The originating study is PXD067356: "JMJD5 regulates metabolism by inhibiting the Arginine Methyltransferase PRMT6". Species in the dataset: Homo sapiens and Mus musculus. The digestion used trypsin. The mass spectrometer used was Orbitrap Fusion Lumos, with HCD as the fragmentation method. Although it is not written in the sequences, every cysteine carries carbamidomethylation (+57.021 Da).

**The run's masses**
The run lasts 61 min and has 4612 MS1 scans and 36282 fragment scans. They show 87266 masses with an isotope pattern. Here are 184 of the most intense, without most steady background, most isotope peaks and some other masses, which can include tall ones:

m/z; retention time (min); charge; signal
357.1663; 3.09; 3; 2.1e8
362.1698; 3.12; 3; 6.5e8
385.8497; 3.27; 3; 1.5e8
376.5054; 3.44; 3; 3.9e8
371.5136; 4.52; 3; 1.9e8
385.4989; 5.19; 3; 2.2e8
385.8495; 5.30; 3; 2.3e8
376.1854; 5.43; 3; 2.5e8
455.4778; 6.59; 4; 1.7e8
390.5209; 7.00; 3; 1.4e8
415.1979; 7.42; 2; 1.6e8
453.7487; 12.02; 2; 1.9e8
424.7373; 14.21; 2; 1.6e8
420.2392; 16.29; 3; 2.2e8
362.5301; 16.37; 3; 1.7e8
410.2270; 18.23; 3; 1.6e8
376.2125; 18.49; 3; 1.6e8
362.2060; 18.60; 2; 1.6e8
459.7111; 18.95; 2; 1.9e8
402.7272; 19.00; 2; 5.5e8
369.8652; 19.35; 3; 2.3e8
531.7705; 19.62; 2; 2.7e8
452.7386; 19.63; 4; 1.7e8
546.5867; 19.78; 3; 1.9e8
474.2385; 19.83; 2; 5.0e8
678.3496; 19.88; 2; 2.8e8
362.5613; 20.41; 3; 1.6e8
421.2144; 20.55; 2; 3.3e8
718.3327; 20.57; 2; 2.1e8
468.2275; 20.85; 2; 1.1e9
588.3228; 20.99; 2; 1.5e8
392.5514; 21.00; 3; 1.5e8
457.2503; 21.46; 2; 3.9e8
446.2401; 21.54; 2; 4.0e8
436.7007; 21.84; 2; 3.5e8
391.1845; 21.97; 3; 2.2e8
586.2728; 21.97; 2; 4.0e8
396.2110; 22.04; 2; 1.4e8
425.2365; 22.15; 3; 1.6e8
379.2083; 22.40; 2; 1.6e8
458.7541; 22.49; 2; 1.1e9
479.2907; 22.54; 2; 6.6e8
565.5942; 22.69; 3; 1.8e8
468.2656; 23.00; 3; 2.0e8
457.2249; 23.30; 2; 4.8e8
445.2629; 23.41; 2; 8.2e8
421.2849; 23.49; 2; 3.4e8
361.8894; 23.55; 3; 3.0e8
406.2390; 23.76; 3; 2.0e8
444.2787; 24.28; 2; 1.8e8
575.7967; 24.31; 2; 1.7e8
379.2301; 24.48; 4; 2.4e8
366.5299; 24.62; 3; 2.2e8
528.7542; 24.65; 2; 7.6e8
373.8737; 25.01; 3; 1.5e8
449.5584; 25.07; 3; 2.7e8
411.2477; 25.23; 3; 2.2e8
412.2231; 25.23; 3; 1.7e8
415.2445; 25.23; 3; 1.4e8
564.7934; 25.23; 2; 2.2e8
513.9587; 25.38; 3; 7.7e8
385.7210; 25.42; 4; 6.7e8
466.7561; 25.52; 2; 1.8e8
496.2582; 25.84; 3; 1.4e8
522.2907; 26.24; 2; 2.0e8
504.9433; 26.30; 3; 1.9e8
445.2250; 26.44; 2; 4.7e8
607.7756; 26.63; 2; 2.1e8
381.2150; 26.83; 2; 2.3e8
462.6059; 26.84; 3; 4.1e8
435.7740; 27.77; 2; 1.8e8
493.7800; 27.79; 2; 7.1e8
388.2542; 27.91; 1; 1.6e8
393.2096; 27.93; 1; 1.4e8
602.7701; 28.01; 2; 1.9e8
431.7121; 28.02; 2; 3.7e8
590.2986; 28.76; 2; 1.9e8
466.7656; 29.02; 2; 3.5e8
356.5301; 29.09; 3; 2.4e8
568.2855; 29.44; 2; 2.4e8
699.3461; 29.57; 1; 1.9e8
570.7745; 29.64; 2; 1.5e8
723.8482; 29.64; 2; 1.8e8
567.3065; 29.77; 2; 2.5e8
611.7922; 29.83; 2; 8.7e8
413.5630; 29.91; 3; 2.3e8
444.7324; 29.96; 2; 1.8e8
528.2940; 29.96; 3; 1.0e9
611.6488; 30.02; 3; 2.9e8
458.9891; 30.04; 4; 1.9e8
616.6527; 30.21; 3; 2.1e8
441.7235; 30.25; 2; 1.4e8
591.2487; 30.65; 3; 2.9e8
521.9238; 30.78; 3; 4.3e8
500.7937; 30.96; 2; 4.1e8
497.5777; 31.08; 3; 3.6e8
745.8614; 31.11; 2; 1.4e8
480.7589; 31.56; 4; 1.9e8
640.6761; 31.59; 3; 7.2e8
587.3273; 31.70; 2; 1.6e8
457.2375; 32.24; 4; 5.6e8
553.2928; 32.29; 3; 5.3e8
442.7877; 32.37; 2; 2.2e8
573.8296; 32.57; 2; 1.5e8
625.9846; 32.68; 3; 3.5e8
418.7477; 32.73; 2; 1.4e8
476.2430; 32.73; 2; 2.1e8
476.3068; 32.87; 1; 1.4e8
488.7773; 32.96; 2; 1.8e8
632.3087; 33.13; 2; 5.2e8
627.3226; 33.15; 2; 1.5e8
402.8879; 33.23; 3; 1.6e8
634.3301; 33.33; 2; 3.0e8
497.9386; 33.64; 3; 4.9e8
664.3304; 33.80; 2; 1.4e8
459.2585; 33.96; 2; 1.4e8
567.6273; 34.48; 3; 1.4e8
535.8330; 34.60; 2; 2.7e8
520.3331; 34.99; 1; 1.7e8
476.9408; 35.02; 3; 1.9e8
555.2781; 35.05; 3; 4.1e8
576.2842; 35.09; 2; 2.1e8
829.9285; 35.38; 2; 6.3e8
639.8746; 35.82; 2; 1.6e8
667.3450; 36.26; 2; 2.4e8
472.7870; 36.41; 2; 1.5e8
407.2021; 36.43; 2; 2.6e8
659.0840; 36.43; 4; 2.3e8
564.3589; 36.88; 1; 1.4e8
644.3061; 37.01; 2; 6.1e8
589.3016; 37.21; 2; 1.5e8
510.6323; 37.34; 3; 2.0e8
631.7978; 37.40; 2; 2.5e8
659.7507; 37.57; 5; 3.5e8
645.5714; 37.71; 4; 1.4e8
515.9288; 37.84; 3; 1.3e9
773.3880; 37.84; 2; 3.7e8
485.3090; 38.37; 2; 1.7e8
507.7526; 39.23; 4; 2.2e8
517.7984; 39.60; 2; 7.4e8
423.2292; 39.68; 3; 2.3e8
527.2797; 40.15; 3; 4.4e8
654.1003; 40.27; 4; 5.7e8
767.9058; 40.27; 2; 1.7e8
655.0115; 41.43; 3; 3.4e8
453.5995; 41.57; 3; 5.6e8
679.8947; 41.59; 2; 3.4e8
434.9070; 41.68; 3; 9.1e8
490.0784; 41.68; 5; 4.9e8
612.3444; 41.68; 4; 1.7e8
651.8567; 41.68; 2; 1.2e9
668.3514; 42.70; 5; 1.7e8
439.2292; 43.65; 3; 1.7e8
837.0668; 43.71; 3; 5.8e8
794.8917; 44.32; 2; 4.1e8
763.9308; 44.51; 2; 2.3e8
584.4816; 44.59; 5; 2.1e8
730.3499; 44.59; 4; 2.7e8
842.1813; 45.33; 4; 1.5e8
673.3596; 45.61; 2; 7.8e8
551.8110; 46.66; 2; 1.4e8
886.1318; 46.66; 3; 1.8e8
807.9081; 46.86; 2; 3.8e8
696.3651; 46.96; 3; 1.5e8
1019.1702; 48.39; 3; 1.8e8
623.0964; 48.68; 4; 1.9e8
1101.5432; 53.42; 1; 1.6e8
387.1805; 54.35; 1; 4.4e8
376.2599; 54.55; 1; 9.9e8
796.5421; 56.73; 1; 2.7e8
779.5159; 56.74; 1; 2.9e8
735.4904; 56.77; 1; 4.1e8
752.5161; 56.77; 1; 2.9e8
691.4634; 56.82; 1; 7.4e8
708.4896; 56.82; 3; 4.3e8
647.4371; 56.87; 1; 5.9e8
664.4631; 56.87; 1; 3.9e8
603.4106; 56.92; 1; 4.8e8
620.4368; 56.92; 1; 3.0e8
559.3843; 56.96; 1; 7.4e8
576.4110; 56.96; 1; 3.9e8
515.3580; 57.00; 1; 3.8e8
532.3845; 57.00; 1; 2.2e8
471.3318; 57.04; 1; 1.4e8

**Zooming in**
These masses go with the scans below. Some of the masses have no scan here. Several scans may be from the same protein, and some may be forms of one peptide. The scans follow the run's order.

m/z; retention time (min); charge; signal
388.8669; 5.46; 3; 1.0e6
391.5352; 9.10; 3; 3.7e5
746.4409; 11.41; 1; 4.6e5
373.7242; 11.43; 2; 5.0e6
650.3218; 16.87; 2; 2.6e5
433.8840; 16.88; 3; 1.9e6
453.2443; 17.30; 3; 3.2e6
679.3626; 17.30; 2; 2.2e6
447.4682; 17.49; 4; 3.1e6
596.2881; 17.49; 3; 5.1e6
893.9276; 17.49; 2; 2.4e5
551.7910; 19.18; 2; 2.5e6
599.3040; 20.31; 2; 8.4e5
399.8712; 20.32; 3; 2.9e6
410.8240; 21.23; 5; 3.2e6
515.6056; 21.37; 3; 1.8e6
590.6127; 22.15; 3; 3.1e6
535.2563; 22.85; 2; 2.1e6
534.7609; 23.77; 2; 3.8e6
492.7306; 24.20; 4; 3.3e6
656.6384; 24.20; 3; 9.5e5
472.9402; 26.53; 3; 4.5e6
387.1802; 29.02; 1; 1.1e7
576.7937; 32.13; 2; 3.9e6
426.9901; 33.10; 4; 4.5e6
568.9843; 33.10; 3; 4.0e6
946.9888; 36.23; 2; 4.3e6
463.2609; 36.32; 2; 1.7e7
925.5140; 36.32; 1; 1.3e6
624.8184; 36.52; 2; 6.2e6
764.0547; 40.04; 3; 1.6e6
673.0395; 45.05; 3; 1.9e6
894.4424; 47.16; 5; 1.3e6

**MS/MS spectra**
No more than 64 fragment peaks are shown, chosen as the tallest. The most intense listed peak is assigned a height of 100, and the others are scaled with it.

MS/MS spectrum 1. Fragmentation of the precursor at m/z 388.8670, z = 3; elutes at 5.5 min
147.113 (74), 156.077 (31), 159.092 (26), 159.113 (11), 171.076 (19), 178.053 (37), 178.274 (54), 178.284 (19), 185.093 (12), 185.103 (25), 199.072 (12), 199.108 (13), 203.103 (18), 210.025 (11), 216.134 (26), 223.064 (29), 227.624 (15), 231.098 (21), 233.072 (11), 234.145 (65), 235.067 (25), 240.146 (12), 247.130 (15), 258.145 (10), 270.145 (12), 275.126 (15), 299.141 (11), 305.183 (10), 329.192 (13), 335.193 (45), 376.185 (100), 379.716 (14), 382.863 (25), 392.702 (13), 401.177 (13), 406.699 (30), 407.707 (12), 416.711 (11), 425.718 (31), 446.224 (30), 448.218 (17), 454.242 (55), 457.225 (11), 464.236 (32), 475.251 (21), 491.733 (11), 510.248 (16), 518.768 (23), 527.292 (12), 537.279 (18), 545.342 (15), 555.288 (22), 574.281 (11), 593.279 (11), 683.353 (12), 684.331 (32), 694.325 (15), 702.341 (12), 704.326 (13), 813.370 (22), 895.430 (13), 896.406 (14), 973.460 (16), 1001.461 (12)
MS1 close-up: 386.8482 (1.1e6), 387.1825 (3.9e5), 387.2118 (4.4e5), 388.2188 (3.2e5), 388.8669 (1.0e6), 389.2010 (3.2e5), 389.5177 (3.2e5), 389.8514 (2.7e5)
Fragment ions: y1 = 147.113, y2 = 234.145, y3 = 335.193, y4 = 464.236, y5 = 593.279, y6 = 694.325, y7^2+ = 425.718, y8^2+ = 475.251, y9^2+ = 518.768, y2-H2O = 216.134, y4-H2O = 446.224, y7-H2O^2+ = 416.711, b2-NH3 = 199.072, b4-NH3 = 454.242, b4-NH3^2+ = 227.624, b5-NH3 = 555.288, b6-H2O = 683.353, b6-NH3 = 684.331, b7-NH3 = 813.370, b7-H2O^2+ = 406.699, b8-H2O^2+ = 457.225, b9-NH3 = 1001.461, p-H2O^3+ = 382.863, internal TE-CO = 203.103, internal TE = 231.098
Match: QSVRTEETSK [99%]

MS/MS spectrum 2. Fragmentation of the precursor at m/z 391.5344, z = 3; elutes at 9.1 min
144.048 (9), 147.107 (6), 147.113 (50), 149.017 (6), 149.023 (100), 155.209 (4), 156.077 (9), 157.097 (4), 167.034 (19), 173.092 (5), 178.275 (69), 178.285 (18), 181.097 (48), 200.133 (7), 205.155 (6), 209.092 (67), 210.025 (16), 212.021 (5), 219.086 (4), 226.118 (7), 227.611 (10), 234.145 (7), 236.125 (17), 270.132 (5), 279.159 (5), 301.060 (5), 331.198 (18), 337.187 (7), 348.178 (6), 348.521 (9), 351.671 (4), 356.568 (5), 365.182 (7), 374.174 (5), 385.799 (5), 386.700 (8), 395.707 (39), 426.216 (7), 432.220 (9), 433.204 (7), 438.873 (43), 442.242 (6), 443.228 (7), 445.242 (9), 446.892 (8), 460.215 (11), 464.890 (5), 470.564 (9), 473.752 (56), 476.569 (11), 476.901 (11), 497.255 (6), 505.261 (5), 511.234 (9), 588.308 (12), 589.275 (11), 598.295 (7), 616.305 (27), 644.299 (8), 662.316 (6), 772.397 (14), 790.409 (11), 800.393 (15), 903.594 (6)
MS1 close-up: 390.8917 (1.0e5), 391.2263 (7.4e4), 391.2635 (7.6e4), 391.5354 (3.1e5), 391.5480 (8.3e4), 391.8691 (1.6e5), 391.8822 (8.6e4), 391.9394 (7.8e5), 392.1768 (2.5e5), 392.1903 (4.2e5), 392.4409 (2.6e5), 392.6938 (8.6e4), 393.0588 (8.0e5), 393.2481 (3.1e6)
Fragment ions: y1 = 147.113, y2 = 234.145, y3 = 331.198, y5 = 505.261, y7 = 790.409, y7^2+ = 395.707, y8^2+ = 445.242, y9^2+ = 473.752, y10^3+ = 348.521, y3-H2O^2+ = 157.097, y7-H2O = 772.397, y7-H2O^2+ = 386.700, b2-H2O = 209.092, b4-H2O = 365.182, internal GVER = 442.242, internal ERSS = 460.215
Match: EPGVERSSPSK [99%]

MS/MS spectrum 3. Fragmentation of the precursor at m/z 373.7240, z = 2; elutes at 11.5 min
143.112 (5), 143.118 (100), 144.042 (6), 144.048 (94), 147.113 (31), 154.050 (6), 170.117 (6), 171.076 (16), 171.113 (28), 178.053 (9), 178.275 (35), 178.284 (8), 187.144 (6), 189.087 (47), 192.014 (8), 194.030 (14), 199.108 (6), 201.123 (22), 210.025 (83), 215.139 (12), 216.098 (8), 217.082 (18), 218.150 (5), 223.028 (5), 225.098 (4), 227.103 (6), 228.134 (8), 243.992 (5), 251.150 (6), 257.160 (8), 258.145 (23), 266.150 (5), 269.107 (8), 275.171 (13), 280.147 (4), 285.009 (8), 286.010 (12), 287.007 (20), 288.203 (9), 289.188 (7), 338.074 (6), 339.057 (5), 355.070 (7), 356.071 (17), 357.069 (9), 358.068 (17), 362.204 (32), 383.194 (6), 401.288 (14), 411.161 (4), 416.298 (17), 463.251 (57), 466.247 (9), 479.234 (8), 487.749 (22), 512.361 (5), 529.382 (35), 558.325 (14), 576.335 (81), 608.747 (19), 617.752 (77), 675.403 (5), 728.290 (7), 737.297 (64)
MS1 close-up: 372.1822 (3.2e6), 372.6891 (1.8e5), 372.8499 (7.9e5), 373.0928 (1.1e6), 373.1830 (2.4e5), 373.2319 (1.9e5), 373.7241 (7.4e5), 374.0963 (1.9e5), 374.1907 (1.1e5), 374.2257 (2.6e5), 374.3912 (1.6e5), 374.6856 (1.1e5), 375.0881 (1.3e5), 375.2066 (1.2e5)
Fragment ions: y1 = 147.113, y2 = 275.171, y3 = 362.204, y4 = 463.251, y5 = 576.335, y6 = 675.403, b2 = 171.113, y2-H2O = 257.160, y2-NH3 = 258.145, y5-H2O = 558.325, a2 = 143.118
Match: AVLTSQK [99%]

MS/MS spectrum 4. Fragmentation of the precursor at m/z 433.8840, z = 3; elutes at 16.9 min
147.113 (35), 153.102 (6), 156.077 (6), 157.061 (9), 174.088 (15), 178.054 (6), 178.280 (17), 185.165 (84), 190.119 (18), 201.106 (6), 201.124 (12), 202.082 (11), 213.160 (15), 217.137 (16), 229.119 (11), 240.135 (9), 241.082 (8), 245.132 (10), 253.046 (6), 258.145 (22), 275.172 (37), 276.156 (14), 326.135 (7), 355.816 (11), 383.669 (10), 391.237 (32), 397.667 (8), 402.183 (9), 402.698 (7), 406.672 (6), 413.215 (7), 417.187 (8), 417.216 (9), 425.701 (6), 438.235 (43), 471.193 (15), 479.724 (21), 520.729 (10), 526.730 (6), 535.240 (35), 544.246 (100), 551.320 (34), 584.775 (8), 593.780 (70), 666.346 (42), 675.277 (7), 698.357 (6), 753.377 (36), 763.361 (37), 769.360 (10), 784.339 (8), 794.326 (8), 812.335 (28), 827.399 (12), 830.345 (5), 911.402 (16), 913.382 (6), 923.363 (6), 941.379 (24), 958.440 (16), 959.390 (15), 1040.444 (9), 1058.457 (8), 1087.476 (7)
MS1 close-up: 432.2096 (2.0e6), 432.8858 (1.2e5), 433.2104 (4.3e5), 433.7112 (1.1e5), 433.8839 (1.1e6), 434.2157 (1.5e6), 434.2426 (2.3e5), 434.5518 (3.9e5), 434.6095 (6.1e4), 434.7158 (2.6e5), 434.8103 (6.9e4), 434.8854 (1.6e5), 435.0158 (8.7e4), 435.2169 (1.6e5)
Fragment ions: y1 = 147.113, y2 = 276.156, y3 = 413.215, y5 = 698.357, y6 = 827.399, y7 = 958.440, y7^2+ = 479.724, y8 = 1087.476, y8^2+ = 544.246, y9^2+ = 593.780, b2 = 213.160, y2-H2O = 258.145, y8-H2O^2+ = 535.240, y9-H2O^2+ = 584.775, a2 = 185.165
Match: LVEMEREHEK [99%]
Probably co-isolated: NSDLYGAK, charge 2, m/z 434.21; its peaks: b2 = 202.082, y3 = 275.172, y4 = 438.235, y5 = 551.320, y6 = 666.346, y7 = 753.377

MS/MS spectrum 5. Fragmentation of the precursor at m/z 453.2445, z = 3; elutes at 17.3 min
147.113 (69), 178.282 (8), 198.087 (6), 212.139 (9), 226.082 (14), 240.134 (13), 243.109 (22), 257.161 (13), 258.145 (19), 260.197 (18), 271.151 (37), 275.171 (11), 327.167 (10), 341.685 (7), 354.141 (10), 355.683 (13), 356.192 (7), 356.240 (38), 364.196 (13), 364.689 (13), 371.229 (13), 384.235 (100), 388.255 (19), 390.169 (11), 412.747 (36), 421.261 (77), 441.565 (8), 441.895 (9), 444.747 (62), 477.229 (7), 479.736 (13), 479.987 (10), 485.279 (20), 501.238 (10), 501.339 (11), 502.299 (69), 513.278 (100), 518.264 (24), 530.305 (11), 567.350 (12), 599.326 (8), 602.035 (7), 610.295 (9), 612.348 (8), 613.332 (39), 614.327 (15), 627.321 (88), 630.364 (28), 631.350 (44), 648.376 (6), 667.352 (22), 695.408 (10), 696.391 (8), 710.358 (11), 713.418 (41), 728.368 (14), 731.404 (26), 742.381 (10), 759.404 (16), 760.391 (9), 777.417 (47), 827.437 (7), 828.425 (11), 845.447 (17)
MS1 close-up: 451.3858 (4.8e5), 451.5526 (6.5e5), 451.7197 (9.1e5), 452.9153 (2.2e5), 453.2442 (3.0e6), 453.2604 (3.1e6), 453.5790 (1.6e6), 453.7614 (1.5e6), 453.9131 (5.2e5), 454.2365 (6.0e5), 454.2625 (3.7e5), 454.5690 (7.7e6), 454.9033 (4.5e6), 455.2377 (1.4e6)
Fragment ions: y1 = 147.113, y2 = 260.197, y3 = 388.255, y4 = 502.299, y6 = 731.404, y7 = 845.447, b2 = 271.151, b3 = 384.235, b4 = 513.278, b5 = 627.321, b6 = 728.368, b6^2+ = 364.689, y3-NH3 = 371.229, y5-NH3 = 613.332, y7-H2O = 827.437, y7-NH3 = 828.425, b5-NH3 = 610.295, b6-H2O = 710.358, b6-H2O^2+ = 355.683, b8-NH3^2+ = 477.229, a3 = 356.240, a4 = 485.279, a5 = 599.326, internal QN = 243.109, internal NQI = 356.192
Match: RNLENTQNQIK [99%]
Probably co-isolated: KM[+15.9949]ELLQK, charge 2, m/z 453.26; its peaks: y2 = 275.171, y4 = 501.339, b4 = 518.264, b5 = 631.350, b6 = 759.404, y6 = 777.417

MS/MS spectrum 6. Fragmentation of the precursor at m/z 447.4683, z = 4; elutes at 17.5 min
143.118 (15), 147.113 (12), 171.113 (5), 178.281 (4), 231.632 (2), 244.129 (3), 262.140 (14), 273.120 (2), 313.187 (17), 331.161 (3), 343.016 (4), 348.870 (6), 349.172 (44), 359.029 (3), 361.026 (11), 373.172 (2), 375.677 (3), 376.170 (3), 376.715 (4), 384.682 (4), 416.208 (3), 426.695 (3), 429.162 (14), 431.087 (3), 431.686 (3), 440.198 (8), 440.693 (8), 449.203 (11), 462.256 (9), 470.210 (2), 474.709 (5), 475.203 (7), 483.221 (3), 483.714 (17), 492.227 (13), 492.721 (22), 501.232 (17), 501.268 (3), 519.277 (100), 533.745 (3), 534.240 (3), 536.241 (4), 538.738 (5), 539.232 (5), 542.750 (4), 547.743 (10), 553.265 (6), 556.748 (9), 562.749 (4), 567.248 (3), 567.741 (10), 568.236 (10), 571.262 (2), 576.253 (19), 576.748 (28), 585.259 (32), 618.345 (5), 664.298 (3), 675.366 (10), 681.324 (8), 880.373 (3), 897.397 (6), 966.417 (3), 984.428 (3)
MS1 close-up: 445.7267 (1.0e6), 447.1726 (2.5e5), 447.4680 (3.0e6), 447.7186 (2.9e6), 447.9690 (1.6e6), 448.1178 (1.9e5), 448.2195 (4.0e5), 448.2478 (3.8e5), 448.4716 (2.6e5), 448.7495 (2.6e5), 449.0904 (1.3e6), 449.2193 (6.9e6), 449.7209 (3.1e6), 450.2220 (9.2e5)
Fragment ions: y1 = 147.113, y2 = 262.140, y3 = 349.172, y4 = 462.256, y4^2+ = 231.632, y5 = 519.277, y6 = 618.345, y7 = 675.366, b3 = 416.208, b4 = 553.265, b5 = 681.324, b6^2+ = 384.682, b7 = 897.397, b7^2+ = 449.203, b8 = 984.428, b8^2+ = 492.721, b9^2+ = 556.748, b10^2+ = 585.259, y2-H2O = 244.129, y3-H2O = 331.161, y5-H2O = 501.268, b4-NH3 = 536.241, b5-NH3 = 664.298, b6-H2O^2+ = 375.677, b6-NH3^2+ = 376.170, b7-NH3 = 880.373, b7-H2O^2+ = 440.198, b7-NH3^2+ = 440.693, b8-H2O = 966.417, b8-H2O^2+ = 483.714, b9-H2O^2+ = 547.743, b10-H2O^2+ = 576.253, b10-NH3^2+ = 576.748, internal GL-CO = 143.118, internal GL = 171.113, internal SQG = 273.120, internal GLSD = 373.172
Match: QMRHQSESQGVGLSDK [99%]

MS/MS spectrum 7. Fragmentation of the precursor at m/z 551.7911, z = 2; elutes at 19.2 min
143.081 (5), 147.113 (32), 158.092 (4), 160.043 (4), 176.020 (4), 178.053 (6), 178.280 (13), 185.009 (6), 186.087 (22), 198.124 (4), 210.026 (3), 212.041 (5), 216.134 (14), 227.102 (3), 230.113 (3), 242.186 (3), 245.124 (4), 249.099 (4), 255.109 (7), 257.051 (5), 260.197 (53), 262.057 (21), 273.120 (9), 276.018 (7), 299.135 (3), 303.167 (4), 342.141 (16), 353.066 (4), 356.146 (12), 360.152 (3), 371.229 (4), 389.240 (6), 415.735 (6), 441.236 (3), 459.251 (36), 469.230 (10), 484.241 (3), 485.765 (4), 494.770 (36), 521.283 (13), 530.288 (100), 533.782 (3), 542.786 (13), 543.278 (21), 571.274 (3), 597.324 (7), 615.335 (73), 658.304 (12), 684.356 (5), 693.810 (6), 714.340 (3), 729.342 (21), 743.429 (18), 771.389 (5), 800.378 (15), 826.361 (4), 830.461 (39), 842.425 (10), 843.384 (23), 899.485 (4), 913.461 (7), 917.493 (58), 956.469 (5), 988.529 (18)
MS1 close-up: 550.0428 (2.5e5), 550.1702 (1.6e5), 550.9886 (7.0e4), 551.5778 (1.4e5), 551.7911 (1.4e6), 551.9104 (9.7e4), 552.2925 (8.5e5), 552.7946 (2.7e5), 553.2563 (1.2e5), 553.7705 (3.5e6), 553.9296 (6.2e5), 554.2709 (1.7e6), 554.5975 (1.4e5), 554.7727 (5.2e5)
Fragment ions: -
Match: none found

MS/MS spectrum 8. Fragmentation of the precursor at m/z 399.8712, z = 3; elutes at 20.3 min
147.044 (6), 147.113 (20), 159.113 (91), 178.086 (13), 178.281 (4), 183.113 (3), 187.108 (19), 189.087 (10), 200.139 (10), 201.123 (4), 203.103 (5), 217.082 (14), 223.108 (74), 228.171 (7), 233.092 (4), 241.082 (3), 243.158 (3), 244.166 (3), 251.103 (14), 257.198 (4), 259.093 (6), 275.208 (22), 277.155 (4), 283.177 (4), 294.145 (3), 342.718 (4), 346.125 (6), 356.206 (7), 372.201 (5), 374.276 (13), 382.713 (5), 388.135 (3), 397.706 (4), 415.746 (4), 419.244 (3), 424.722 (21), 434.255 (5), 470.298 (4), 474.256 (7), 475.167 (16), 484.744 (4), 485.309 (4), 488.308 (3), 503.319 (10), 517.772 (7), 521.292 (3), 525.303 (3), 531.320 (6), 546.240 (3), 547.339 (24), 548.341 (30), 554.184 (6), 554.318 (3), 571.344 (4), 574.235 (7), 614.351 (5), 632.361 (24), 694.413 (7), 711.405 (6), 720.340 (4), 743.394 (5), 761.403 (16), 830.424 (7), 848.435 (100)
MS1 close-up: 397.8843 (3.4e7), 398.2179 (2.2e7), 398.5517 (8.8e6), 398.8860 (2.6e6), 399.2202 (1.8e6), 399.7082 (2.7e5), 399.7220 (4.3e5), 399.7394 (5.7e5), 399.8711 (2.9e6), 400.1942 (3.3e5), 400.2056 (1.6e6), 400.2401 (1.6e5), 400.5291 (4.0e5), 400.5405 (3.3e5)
Fragment ions: y1 = 147.113, y2 = 275.208, y3 = 374.276, y4 = 503.319, y5 = 632.361, y6 = 761.403, y7 = 848.435, y7^2+ = 424.722, y8^2+ = 474.256, y9^2+ = 517.772, b2 = 251.103, y2-H2O = 257.198, y4-H2O = 485.309, y4-H2O^2+ = 243.158, y5-H2O = 614.351, y6-H2O = 743.394, y6-H2O^2+ = 372.201, y7-H2O = 830.424, b2-H2O = 233.092, a2 = 223.108, internal SV-CO = 159.113, internal SV = 187.108, internal SE-CO = 189.087, internal SE = 217.082, internal VK = 228.171, internal EE-H2O = 241.082, internal EE = 259.093, internal SEE = 346.125, internal EEE = 388.135, internal SEEE = 475.167
Match: YSVSEEEVKK [99%]

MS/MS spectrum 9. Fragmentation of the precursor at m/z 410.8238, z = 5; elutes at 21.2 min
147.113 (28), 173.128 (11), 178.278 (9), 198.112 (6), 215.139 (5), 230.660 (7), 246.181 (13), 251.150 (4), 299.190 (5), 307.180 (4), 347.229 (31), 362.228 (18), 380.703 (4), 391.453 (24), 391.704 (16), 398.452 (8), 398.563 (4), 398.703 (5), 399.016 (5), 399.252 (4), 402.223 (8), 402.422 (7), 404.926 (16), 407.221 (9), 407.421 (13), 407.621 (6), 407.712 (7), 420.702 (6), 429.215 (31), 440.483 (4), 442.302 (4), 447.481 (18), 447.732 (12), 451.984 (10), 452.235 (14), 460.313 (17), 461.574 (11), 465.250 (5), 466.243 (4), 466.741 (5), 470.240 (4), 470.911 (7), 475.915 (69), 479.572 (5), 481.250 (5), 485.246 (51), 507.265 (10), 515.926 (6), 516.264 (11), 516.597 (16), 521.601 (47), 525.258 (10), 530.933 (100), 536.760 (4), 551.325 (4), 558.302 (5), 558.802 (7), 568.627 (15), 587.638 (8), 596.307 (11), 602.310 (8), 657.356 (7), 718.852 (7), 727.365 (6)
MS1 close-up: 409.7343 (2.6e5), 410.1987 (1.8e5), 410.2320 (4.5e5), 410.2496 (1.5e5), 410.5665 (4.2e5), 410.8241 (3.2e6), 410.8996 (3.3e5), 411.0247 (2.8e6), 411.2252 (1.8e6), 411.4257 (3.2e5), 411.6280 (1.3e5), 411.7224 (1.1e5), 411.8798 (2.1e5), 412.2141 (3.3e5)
Fragment ions: y1 = 147.113, y2 = 246.181, y3 = 347.229, y4 = 460.313, y4^2+ = 230.660, y5^2+ = 299.190, y11^3+ = 398.563, b5^2+ = 307.180, b7^2+ = 429.215, b9^2+ = 536.760, b13^2+ = 727.365, b13^3+ = 485.246, b14^3+ = 530.933, b15^3+ = 568.627, b16^3+ = 602.310, y4-H2O = 442.302, b7-NH3^2+ = 420.702, b13-NH3^2+ = 718.852, p-H2O^5+ = 407.221, p-NH3^5+ = 407.421, internal LT = 215.139, internal HL = 251.150, p-NH3^5+ isotope = 407.621
Match: [+43.0058]-RAVSREDSQRPGAHLTVK [80%]

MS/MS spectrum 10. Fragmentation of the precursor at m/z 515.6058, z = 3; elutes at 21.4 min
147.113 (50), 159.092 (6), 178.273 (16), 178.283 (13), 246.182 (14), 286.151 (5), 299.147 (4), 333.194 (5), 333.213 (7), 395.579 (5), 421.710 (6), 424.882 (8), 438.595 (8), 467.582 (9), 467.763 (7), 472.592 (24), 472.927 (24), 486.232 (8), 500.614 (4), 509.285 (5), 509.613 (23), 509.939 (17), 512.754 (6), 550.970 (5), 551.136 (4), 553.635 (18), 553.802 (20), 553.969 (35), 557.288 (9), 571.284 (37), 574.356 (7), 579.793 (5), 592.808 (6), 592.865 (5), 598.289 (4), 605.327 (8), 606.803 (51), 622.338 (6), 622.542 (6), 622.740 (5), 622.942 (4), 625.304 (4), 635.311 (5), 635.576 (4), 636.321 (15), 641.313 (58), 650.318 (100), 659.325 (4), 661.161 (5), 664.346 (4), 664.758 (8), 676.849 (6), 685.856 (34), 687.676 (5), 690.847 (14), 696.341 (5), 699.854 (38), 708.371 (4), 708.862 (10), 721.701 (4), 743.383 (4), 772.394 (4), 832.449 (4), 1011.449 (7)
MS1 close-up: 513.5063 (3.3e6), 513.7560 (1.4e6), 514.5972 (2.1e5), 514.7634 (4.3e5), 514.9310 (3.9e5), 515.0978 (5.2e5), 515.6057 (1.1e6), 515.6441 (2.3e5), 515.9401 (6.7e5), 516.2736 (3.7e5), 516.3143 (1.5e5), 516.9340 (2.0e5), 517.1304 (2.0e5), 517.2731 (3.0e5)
Fragment ions: y1 = 147.113, y2 = 246.182, y3 = 333.213, y6 = 574.356, y8 = 832.449, b2 = 286.151, b7^2+ = 421.710, b8^2+ = 486.232, b11^2+ = 606.803, b12^2+ = 650.318, b13^2+ = 699.854, y13-H2O^2+ = 685.856, b5-NH3 = 625.304, b6-NH3 = 696.341, b9-NH3 = 1011.449, b11-NH3^2+ = 598.289, b12-H2O^2+ = 641.313, b13-H2O^2+ = 690.847
Match: REREAAEEGLASVK [99%]

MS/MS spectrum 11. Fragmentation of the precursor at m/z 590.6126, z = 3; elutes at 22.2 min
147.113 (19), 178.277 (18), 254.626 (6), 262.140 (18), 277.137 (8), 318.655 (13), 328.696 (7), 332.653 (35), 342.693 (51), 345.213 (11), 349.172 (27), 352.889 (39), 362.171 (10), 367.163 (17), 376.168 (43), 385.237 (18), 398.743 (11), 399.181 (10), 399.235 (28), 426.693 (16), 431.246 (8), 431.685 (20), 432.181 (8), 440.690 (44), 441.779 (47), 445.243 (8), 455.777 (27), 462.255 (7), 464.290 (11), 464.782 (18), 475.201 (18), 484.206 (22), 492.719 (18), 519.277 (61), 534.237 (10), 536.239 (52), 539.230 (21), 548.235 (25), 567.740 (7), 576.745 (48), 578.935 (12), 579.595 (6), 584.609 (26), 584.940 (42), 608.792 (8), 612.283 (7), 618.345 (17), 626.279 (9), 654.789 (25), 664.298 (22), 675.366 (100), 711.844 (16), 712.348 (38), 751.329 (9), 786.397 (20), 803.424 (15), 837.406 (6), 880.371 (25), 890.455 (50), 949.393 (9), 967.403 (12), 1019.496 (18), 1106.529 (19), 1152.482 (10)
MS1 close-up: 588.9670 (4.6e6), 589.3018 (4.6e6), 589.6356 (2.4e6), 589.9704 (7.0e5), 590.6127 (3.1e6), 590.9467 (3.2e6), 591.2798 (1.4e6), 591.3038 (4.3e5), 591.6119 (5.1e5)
Compared with scan 6, the neutral mass is about 17.03 Da lighter. The peaks in common include that scan's y1, y2, y3, y4, y5, y6 and y7. Shifted by that mass, divided by the ion's charge: scan 6's b3 to 399.181, b4 to 536.239, b5 to 664.298, b6^2+ to 376.168, b7 to 880.371.
Fragment ions: y1 = 147.113, y2 = 262.140, y3 = 349.172, y4 = 462.255, y5 = 519.277, y6 = 618.345, y7 = 675.366, y8 = 803.424, y9 = 890.455, y10 = 1019.496, y11 = 1106.529, b3 = 399.181, b4 = 536.239, b5 = 664.298, b5^2+ = 332.653, b6 = 751.329, b6^2+ = 376.168, b7 = 880.371, b7^2+ = 440.690, b8 = 967.403, b8^2+ = 484.206, b9^2+ = 548.235, b10 = 1152.482, b10^2+ = 576.745, b11^2+ = 626.279, b12^2+ = 654.789, y8-NH3 = 786.397, y12-H2O^2+ = 608.792, b6-H2O^2+ = 367.163, b7-H2O^2+ = 431.685, b7-NH3^2+ = 432.181, b8-H2O = 949.393, b8-H2O^2+ = 475.201, b9-H2O^2+ = 539.230, b10-H2O^2+ = 567.740, p-H2O^3+ = 584.609, p-NH3^3+ = 584.940
Match: [-17.0265]-QMRHQSESQGVGLSDK [99%]

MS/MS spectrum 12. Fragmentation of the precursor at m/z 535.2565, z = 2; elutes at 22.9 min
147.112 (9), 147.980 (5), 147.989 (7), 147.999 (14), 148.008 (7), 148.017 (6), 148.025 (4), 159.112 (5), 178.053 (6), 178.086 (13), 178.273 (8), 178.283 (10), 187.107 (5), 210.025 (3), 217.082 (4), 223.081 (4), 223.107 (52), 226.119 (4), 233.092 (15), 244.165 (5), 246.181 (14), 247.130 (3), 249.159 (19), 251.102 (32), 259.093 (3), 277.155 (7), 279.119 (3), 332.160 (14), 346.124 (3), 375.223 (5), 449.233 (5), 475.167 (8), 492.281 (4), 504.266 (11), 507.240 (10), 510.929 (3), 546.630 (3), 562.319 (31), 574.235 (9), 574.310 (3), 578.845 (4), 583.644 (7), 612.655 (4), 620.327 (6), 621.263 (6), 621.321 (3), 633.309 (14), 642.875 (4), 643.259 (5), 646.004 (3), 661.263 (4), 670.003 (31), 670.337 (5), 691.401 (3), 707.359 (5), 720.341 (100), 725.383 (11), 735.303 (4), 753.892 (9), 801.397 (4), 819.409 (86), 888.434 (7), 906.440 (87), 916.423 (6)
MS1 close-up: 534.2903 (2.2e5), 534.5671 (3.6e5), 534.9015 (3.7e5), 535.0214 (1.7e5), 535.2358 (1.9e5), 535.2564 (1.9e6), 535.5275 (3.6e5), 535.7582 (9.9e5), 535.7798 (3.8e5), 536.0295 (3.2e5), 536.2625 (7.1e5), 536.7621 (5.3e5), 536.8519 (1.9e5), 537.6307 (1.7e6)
Relative to scan 8, this peptide measures about 128.09 Da lighter. Recurring here: that scan's b2 and y1. Moved by the same mass: that scan's y3 to 246.181 (y2 here), y4 to 375.223 (y3 here), y5 to 504.266 (y4 here), y6 to 633.309 (y5 here), y7 to 720.341 (y6 here).
Fragment ions: y1 = 147.112, y2 = 246.181, y3 = 375.223, y4 = 504.266, y5 = 633.309, y6 = 720.341, y7 = 819.409, y8 = 906.440, b2 = 251.102, y7-H2O = 801.397, y8-H2O = 888.434, b2-H2O = 233.092, b3-H2O = 332.160, a2 = 223.107, internal SV-CO = 159.112, internal SV = 187.107, internal SE = 217.082, internal EE = 259.093, internal SEE = 346.124, internal SEEE = 475.167
Match: YSVSEEEVK [99%]

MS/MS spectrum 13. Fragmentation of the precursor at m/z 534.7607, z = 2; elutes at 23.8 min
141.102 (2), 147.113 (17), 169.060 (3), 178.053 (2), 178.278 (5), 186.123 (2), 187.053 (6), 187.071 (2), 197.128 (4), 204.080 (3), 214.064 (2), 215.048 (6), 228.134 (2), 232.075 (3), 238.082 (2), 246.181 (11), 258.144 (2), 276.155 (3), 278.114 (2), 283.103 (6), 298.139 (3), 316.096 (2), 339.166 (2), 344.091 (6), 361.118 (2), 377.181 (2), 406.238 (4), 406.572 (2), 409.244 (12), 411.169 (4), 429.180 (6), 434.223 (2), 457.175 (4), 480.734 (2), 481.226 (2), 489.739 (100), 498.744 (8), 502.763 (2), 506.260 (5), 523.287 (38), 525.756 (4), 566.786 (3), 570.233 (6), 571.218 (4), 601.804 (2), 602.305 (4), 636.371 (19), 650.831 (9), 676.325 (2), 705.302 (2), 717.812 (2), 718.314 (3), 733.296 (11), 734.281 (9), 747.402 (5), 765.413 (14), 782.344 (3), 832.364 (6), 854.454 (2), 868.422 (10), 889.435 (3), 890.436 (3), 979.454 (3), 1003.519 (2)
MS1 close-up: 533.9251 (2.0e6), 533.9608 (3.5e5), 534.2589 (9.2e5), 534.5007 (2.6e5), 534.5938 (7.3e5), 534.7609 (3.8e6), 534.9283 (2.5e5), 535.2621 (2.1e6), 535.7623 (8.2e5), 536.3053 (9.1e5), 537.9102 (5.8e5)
Fragment ions: y1 = 147.113, y2 = 246.181, y3 = 409.244, b3 = 361.118, p-H2O^2+ = 525.756
Match: AECNKGYVK [90%]

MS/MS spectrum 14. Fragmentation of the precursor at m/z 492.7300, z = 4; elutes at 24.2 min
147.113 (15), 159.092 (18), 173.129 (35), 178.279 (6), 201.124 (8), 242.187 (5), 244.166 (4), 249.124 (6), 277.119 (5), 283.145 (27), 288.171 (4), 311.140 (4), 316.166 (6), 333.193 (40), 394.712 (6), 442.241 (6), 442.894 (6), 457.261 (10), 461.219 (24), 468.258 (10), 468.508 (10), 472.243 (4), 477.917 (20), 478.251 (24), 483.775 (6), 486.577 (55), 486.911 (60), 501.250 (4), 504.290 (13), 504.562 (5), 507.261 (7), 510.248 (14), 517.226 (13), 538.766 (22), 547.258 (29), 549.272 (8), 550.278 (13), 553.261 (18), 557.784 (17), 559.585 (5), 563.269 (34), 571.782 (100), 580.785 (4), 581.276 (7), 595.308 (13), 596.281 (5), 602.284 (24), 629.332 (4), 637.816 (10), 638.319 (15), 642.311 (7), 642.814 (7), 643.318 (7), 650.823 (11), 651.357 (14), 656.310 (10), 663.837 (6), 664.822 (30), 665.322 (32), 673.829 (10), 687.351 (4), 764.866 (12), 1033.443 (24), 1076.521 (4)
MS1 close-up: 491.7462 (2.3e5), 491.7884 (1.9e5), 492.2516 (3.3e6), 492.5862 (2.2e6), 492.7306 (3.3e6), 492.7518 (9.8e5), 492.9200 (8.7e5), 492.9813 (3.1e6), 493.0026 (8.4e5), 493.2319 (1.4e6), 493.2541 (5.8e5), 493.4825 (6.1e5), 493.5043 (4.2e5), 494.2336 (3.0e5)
Fragment ions: y1 = 147.113, y4 = 504.290, y5 = 651.357, y6^2+ = 394.712, y10 = 1076.521, y10^2+ = 538.766, y11^2+ = 595.308, y12^2+ = 663.837, y12^3+ = 442.894, y14^2+ = 764.866, y15^3+ = 553.261, y16^3+ = 602.284, b2 = 311.140, y9-H2O^2+ = 501.250, a2 = 283.145
Match: YFESDHLGSGSHFSNRK [99%]

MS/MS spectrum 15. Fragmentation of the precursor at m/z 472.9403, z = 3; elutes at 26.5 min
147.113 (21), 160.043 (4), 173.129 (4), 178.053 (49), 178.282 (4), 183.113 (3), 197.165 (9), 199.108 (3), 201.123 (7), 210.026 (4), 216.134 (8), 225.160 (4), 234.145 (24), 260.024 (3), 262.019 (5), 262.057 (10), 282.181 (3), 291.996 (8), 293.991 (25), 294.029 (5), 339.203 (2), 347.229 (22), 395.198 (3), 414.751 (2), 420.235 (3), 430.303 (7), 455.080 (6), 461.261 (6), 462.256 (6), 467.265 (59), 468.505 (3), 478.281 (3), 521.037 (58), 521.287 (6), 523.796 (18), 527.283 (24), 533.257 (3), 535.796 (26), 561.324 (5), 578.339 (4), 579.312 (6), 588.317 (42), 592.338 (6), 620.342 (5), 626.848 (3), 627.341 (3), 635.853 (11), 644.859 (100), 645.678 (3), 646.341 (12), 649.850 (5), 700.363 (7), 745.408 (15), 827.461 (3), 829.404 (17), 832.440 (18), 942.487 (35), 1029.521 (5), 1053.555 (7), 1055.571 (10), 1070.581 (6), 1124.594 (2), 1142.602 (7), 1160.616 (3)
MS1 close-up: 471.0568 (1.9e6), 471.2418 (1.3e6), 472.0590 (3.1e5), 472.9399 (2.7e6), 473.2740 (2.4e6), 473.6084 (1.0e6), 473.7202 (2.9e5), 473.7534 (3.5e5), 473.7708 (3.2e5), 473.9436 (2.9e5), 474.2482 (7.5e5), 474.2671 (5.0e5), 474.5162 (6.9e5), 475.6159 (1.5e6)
Fragment ions: y1 = 147.113, y2 = 234.145, y3 = 347.229, y4 = 462.256, y5 = 561.324, y9^2+ = 523.796, y10^2+ = 588.317, y11^2+ = 644.859, b8^2+ = 478.281, b9 = 1070.581, b9^2+ = 535.796, b10^2+ = 592.338, b11^2+ = 635.853, y2-H2O = 216.134, y10-H2O^2+ = 579.312, b2-NH3 = 225.160, b7-NH3^2+ = 420.235, b9-NH3 = 1053.555, b9-NH3^2+ = 527.283, b11-H2O^2+ = 626.848, b11-NH3^2+ = 627.341, p-NH3^3+ = 467.265, internal LS-CO = 173.129, internal LS-H2O = 183.113, internal LS = 201.123
Match: KLETREVVDLSK [99%]

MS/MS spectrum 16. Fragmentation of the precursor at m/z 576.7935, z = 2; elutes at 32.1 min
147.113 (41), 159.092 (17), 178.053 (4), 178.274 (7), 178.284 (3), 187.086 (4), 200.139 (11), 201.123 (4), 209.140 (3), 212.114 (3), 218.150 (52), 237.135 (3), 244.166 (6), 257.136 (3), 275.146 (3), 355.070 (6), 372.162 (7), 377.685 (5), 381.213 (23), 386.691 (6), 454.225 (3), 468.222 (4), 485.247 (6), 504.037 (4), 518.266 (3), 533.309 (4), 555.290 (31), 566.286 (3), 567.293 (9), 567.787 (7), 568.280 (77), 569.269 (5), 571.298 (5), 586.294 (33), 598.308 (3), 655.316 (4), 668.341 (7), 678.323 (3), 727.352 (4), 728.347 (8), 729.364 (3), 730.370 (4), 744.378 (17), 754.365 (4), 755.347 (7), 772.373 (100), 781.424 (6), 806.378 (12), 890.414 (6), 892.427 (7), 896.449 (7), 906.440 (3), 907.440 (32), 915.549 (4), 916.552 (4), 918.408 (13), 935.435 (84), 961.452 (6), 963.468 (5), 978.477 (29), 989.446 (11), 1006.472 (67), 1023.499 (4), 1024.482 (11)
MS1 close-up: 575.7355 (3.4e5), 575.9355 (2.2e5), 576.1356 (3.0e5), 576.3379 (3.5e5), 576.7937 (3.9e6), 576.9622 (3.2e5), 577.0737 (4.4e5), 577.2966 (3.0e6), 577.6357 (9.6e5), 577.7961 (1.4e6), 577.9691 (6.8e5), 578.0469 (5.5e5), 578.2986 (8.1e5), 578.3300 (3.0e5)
Fragment ions: y1 = 147.113, y2 = 218.150, y3 = 381.213, y4 = 567.293, y5 = 668.341, y6 = 781.424, y7 = 896.449, b2 = 257.136, b3 = 372.162, b4 = 485.247, b5 = 586.294, b6 = 772.373, b6^2+ = 386.691, b7 = 935.435, b7^2+ = 468.222, b8 = 1006.472, y2-H2O = 200.139, y2-NH3 = 201.123, y8-NH3^2+ = 518.266, b5-NH3 = 569.269, b6-H2O = 754.365, b6-NH3 = 755.347, b6-H2O^2+ = 377.685, b7-NH3 = 918.408, b8-NH3 = 989.446, a6 = 744.378, a7 = 907.440, a8 = 978.477, p-H2O^2+ = 567.787, p-NH3^2+ = 568.280, W immonium = 159.092
Match: [+43.0058]-GRDLTWYAK [85%]

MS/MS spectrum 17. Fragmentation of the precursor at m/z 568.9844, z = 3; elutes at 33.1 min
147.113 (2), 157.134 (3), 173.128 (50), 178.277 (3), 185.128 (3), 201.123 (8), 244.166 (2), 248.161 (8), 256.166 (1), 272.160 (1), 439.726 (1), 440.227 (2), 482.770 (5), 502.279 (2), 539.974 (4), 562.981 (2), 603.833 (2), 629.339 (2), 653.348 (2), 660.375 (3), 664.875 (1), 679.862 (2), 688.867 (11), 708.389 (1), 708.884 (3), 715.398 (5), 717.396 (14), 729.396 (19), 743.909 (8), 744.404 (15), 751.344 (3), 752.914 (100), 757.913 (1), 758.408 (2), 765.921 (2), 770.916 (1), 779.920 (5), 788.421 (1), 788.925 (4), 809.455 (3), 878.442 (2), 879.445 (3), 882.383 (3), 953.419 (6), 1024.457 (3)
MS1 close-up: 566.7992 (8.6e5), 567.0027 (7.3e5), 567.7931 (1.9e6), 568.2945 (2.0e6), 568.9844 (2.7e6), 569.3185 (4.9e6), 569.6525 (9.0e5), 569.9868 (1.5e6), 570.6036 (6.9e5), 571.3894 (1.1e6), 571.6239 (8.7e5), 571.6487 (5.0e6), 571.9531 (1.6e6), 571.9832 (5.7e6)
Fragment ions: y1 = 147.113, y2 = 248.161, y7^2+ = 482.770, y9^2+ = 603.833, y10^2+ = 660.375, y11^2+ = 717.396, y12^2+ = 752.914, y12^3+ = 502.279, y13^2+ = 809.455, y13^3+ = 539.974, b2 = 201.123, b3 = 272.160, b11^2+ = 664.875, b12^2+ = 729.396, b13^2+ = 779.920, y11-H2O^2+ = 708.389, y11-NH3^2+ = 708.884, y12-H2O^2+ = 743.909, y12-NH3^2+ = 744.404, b13-H2O^2+ = 770.916, a2 = 173.128, a3 = 244.166, p-H2O^3+ = 562.981
Match: SIANLIERRQFETK [99%]
Probably co-isolated: LAAMECAFPK, charge 2, m/z 569.27; its peaks: b2 = 185.128, b3 = 256.166, y6 = 751.344, y7 = 882.383, y8 = 953.419, y9 = 1024.457

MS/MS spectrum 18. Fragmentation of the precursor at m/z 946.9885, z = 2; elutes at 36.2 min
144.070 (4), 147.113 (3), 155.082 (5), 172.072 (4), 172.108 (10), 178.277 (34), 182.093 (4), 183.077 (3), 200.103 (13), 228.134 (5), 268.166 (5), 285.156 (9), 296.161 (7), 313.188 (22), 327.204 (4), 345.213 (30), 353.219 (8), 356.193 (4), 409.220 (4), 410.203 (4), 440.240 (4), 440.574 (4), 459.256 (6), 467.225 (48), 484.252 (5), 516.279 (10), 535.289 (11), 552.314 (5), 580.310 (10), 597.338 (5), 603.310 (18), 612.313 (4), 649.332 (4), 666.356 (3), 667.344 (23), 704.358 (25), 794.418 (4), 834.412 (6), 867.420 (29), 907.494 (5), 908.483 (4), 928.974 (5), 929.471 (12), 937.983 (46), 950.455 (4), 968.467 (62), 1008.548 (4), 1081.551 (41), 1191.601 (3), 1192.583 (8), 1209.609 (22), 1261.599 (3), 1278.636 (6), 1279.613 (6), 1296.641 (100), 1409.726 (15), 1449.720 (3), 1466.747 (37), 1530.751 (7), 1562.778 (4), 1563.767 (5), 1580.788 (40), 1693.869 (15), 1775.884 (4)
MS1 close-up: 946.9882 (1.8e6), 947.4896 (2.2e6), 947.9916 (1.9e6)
Fragment ions: y1 = 147.113, y3 = 345.213, y4 = 459.256, y5 = 516.279, y6 = 603.310, y7 = 704.358, y8 = 867.420, y9 = 968.467, y10 = 1081.551, y11 = 1209.609, y12 = 1296.641, y13 = 1409.726, y14 = 1466.747, y15 = 1580.788, y16 = 1693.869, b2 = 200.103, b3 = 313.188, b5 = 484.252, b6 = 597.338, y3-H2O = 327.204, y9-H2O = 950.455, y11-H2O = 1191.601, y11-NH3 = 1192.583, y12-H2O = 1278.636, y12-NH3 = 1279.613, y14-NH3 = 1449.720, y15-H2O = 1562.778, y15-NH3 = 1563.767, b2-H2O = 182.093, b2-NH3 = 183.077, b3-NH3 = 296.161, b4-H2O = 409.220, b4-NH3 = 410.203, b5-NH3 = 467.225, b6-NH3 = 580.310, b7-H2O = 666.356, b7-NH3 = 667.344, b8-H2O = 794.418, b9-H2O = 907.494, b9-NH3 = 908.483, b10-H2O = 1008.548, b15-H2O = 1530.751, a2 = 172.108, p-H2O^2+ = 937.983, internal NG = 172.072, internal LN = 228.134, internal LNG = 285.156, internal ALNG = 356.193
Match: QALNGLSQLTYTSGNPTK [99%]

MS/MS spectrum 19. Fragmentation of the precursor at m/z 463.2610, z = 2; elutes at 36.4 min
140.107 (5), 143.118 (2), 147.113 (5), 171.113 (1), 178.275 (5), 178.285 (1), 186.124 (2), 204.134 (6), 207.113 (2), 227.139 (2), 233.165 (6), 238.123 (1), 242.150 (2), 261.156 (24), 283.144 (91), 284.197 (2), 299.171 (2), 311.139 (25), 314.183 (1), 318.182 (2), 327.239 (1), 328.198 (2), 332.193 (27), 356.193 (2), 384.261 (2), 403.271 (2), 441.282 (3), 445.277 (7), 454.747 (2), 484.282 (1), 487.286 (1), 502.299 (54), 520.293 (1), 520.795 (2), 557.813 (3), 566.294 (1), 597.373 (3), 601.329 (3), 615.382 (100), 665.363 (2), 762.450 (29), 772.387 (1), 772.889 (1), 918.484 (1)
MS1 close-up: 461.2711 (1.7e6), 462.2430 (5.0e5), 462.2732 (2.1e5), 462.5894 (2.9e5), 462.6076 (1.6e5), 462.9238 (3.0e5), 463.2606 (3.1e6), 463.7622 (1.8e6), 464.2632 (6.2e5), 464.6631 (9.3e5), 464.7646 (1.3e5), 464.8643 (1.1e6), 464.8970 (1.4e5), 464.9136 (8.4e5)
Fragment ions: y1 = 147.113, y2 = 204.134, y3 = 261.156, y4 = 332.193, y5 = 445.277, y6 = 502.299, y7 = 615.382, y8 = 762.450, b2 = 311.139, b6 = 665.363, y2-H2O = 186.124, y4-H2O = 314.183, a2 = 283.144, p-NH3^2+ = 454.747, internal LG-CO = 143.118, internal LG = 171.113, internal GIA = 242.150, internal LGI = 284.197, internal GIAG = 299.171, internal FLG = 318.182
Match: YFLGIAGGK [99%]

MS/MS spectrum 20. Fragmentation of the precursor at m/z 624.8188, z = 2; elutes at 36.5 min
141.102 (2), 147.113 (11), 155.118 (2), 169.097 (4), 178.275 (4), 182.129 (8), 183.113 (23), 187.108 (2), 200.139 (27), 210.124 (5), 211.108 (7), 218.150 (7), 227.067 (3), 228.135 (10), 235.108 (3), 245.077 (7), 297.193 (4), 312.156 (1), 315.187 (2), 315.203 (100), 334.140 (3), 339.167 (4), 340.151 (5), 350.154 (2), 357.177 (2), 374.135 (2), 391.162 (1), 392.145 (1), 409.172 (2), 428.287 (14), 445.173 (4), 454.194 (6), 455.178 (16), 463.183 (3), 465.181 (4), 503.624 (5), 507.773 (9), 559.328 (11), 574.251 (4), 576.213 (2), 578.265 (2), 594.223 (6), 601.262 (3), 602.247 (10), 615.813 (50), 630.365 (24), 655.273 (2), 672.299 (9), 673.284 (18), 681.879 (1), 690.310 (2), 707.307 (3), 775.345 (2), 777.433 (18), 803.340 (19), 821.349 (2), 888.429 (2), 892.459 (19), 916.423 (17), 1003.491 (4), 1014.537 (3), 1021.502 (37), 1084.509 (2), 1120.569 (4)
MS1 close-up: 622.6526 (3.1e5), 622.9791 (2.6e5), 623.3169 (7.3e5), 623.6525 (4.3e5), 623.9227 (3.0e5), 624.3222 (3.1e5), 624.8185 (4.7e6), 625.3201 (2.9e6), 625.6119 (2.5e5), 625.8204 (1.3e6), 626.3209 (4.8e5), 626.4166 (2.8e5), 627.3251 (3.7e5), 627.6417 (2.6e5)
Fragment ions: y1 = 147.113, y2 = 218.150, y3 = 315.203, y4 = 428.287, y5 = 559.328, y6 = 630.365, y7 = 777.433, y8 = 892.459, y9 = 1021.502, y10 = 1120.569, b2 = 228.135, b3 = 357.177, b6 = 690.310, b7 = 821.349, y3-H2O = 297.193, y9-H2O = 1003.491, b2-H2O = 210.124, b2-NH3 = 211.108, b3-H2O = 339.167, b3-NH3 = 340.151, b4-H2O = 454.194, b4-NH3 = 455.178, b5-H2O = 601.262, b5-NH3 = 602.247, b6-H2O = 672.299, b6-NH3 = 673.284, b7-H2O = 803.340, b8-H2O = 916.423, b10-H2O = 1084.509, a2 = 200.139, p-H2O^2+ = 615.813, internal PA-CO = 141.102, internal PA = 169.097, internal ED-H2O = 227.067, internal ED = 245.077, internal DFA = 334.140, internal FAM = 350.154, internal EDF-H2O = 374.135, internal EDF = 392.145, internal EDFA = 463.183, internal DFAM = 465.181
Match: QVEDFAMIPAK [99%]

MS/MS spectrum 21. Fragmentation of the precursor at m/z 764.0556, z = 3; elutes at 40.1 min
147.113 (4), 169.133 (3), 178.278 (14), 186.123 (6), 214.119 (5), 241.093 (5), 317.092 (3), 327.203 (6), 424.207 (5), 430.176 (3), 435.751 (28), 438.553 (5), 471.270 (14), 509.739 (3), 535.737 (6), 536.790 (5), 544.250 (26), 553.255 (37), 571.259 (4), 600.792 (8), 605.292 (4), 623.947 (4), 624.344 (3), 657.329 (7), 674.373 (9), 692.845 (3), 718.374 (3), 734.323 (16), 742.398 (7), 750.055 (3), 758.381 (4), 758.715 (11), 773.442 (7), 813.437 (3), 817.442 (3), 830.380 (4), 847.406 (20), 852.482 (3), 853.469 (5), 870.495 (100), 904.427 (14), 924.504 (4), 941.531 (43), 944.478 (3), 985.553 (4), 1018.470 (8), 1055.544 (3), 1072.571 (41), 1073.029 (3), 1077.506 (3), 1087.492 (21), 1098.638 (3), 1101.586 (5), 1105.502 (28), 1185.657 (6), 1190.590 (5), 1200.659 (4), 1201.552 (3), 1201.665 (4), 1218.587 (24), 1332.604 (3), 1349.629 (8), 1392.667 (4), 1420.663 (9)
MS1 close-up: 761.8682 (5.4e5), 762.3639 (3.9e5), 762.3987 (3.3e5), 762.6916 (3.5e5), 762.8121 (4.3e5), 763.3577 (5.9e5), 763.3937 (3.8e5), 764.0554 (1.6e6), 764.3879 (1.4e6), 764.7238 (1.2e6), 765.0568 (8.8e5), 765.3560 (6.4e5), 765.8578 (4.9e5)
Fragment ions: y1 = 147.113, y5 = 674.373, y6 = 773.442, y7 = 870.495, y7^2+ = 435.751, y8 = 941.531, y8^2+ = 471.270, y9 = 1072.571, y9^2+ = 536.790, y10 = 1185.657, b4 = 571.259, b5 = 734.323, b6 = 847.406, b6^2+ = 424.207, b7 = 904.427, b8 = 1018.470, b8^2+ = 509.739, b9 = 1105.502, b9^2+ = 553.255, b10 = 1218.587, b11 = 1349.629, b12 = 1420.663, y7-NH3 = 853.469, y8-NH3 = 924.504, y9-NH3 = 1055.544, b6-NH3 = 830.380, b9-H2O = 1087.492, b9-H2O^2+ = 544.250, b10-NH3 = 1201.552, b10-H2O^2+ = 600.792, b11-NH3 = 1332.604, a9 = 1077.506, a10 = 1190.590, a12 = 1392.667, p-NH3^3+ = 758.381, p-NH3^3+ isotope = 758.715
Match: [+43.0058]-QRENYLGNSLMAPVGRWQK [85%]

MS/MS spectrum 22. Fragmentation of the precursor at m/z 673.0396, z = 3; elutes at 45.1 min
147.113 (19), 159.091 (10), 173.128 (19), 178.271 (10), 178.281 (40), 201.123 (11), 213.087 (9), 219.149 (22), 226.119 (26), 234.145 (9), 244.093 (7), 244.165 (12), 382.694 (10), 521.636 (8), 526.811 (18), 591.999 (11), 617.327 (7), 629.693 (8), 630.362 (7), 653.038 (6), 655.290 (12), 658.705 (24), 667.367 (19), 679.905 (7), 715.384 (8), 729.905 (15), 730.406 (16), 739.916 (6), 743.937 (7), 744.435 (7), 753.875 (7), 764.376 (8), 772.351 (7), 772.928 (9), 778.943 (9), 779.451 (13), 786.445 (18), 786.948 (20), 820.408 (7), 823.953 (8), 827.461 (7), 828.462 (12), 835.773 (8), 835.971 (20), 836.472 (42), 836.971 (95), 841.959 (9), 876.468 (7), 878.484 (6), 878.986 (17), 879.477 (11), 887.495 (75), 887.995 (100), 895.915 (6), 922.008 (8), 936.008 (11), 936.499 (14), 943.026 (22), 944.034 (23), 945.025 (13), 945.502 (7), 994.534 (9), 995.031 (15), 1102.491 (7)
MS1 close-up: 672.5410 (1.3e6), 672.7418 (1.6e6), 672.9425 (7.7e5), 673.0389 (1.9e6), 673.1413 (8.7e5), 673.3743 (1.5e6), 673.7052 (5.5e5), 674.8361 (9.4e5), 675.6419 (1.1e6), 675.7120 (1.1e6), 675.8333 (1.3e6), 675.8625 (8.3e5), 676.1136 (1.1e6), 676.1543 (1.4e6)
Fragment ions: y1 = 147.113, y12^2+ = 729.905, y13^2+ = 786.445, y14^2+ = 836.971, y15^2+ = 887.495, y15^3+ = 591.999, y16^2+ = 944.034, y16^3+ = 629.693, b16^2+ = 936.008, y2-NH3 = 201.123, y14-NH3^2+ = 828.462, y15-H2O^2+ = 878.484, y15-NH3^2+ = 878.986, b2-H2O = 226.119, p-NH3^3+ = 667.367, y12^2+ isotope = 730.406, y13^2+ isotope = 786.948, y15^2+ isotope = 887.995
Match: [+43.0058]-SLTTITELQRRIQESAK [40%]

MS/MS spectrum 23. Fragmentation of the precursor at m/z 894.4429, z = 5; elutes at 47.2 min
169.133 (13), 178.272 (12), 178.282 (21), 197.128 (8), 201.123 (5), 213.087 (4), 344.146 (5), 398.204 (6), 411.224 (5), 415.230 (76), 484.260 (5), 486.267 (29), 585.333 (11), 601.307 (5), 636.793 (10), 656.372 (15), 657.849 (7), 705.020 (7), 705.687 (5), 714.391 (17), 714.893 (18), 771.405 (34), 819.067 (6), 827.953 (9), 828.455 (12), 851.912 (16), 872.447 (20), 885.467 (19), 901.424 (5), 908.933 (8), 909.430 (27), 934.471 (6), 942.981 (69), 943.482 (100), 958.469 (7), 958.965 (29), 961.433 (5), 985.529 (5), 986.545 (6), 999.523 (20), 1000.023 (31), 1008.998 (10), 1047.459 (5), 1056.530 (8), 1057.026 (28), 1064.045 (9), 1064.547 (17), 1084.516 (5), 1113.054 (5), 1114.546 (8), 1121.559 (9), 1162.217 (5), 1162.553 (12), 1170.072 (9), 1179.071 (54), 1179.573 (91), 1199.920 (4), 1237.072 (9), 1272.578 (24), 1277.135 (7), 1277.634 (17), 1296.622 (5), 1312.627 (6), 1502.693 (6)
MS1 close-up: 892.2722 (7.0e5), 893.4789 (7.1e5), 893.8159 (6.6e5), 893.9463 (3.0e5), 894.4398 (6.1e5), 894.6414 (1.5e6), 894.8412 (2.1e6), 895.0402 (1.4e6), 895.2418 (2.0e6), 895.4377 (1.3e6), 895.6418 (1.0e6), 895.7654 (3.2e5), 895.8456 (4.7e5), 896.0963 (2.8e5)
Fragment ions: -
Match: unknown

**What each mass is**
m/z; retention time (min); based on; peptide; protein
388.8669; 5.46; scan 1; QSVRTEETSK; MRPS31
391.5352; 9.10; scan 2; EPGVERSSPSK; BRCA1
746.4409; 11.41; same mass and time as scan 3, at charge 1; AVLTSQK; BRCA1
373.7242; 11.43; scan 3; AVLTSQK; BRCA1
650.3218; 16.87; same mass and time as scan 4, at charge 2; LVEMEREHEK; UACA
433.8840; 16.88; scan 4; LVEMEREHEK; UACA
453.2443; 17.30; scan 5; RNLENTQNQIK; UACA
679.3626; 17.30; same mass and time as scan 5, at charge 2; RNLENTQNQIK; UACA
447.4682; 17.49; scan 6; QMRHQSESQGVGLSDK; BRCA1
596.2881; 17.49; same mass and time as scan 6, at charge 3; QMRHQSESQGVGLSDK; BRCA1
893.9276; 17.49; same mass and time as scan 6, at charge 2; QMRHQSESQGVGLSDK; BRCA1
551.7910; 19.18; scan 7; unknown; -
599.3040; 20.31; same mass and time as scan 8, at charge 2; YSVSEEEVKK; UACA
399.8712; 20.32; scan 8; YSVSEEEVKK; UACA
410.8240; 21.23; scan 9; [+43.0058]-RAVSREDSQRPGAHLTVK (uncertain); HNRNPA1 (or a close relative), if the peptide is right
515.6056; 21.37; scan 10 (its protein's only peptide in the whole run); REREAAEEGLASVK; ZNF839 (rests on one peptide)
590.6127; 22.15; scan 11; [-17.0265]-QMRHQSESQGVGLSDK; BRCA1
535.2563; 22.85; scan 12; YSVSEEEVK; UACA
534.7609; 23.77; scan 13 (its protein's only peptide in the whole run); AECNKGYVK; APTX (rests on one peptide)
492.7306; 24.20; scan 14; YFESDHLGSGSHFSNRK; UACA
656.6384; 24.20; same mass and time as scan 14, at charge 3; YFESDHLGSGSHFSNRK; UACA
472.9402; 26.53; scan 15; KLETREVVDLSK; UACA
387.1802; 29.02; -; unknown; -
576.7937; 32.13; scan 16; [+43.0058]-GRDLTWYAK; MMTAG2
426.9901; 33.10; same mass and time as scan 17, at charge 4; SIANLIERRQFETK; POLR3C
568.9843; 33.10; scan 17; SIANLIERRQFETK; POLR3C
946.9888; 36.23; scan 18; QALNGLSQLTYTSGNPTK; UACA
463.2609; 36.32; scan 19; YFLGIAGGK; BRCA1
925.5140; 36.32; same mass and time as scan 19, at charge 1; YFLGIAGGK; BRCA1
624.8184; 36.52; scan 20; QVEDFAMIPAK; POLR3C
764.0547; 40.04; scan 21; [+43.0058]-QRENYLGNSLMAPVGRWQK; MMTAG2
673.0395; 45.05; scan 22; [+43.0058]-SLTTITELQRRIQESAK (only a guess); UACA, if the peptide is right
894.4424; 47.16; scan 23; unknown; -

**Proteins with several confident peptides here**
- Scans 2, 3, 6, 11 and 19: 4 peptides of Breast cancer type 1 susceptibility protein (BRCA1, P38398). These scans cover residues 1323-1338, 1453-1459, 1490-1500 and 1703-1711 of its 1863 residues.
- Scans 4, 5, 8, 12, 14, 15 and 18: 7 peptides of Uveal autoantigen with coiled-coil domains and ankyrin repeats (UACA, Q9BZF9). These scans cover residues 375-391, 650-659, 909-919, 1016-1025, 1217-1228 and 1333-1350 of its 1416 residues. Scan 22 may belong here too.
- Scans 16 and 21: 2 peptides of Multiple myeloma tumor-associated protein 2 (MMTAG2, Q9BU76). These scans cover residues 26-53 of its 263 residues.
- Scans 17 and 20: 2 peptides of DNA-directed RNA polymerase III subunit RPC3 (POLR3C, Q9BUI4). These scans cover residues 379-389 and 442-455 of its 534 residues.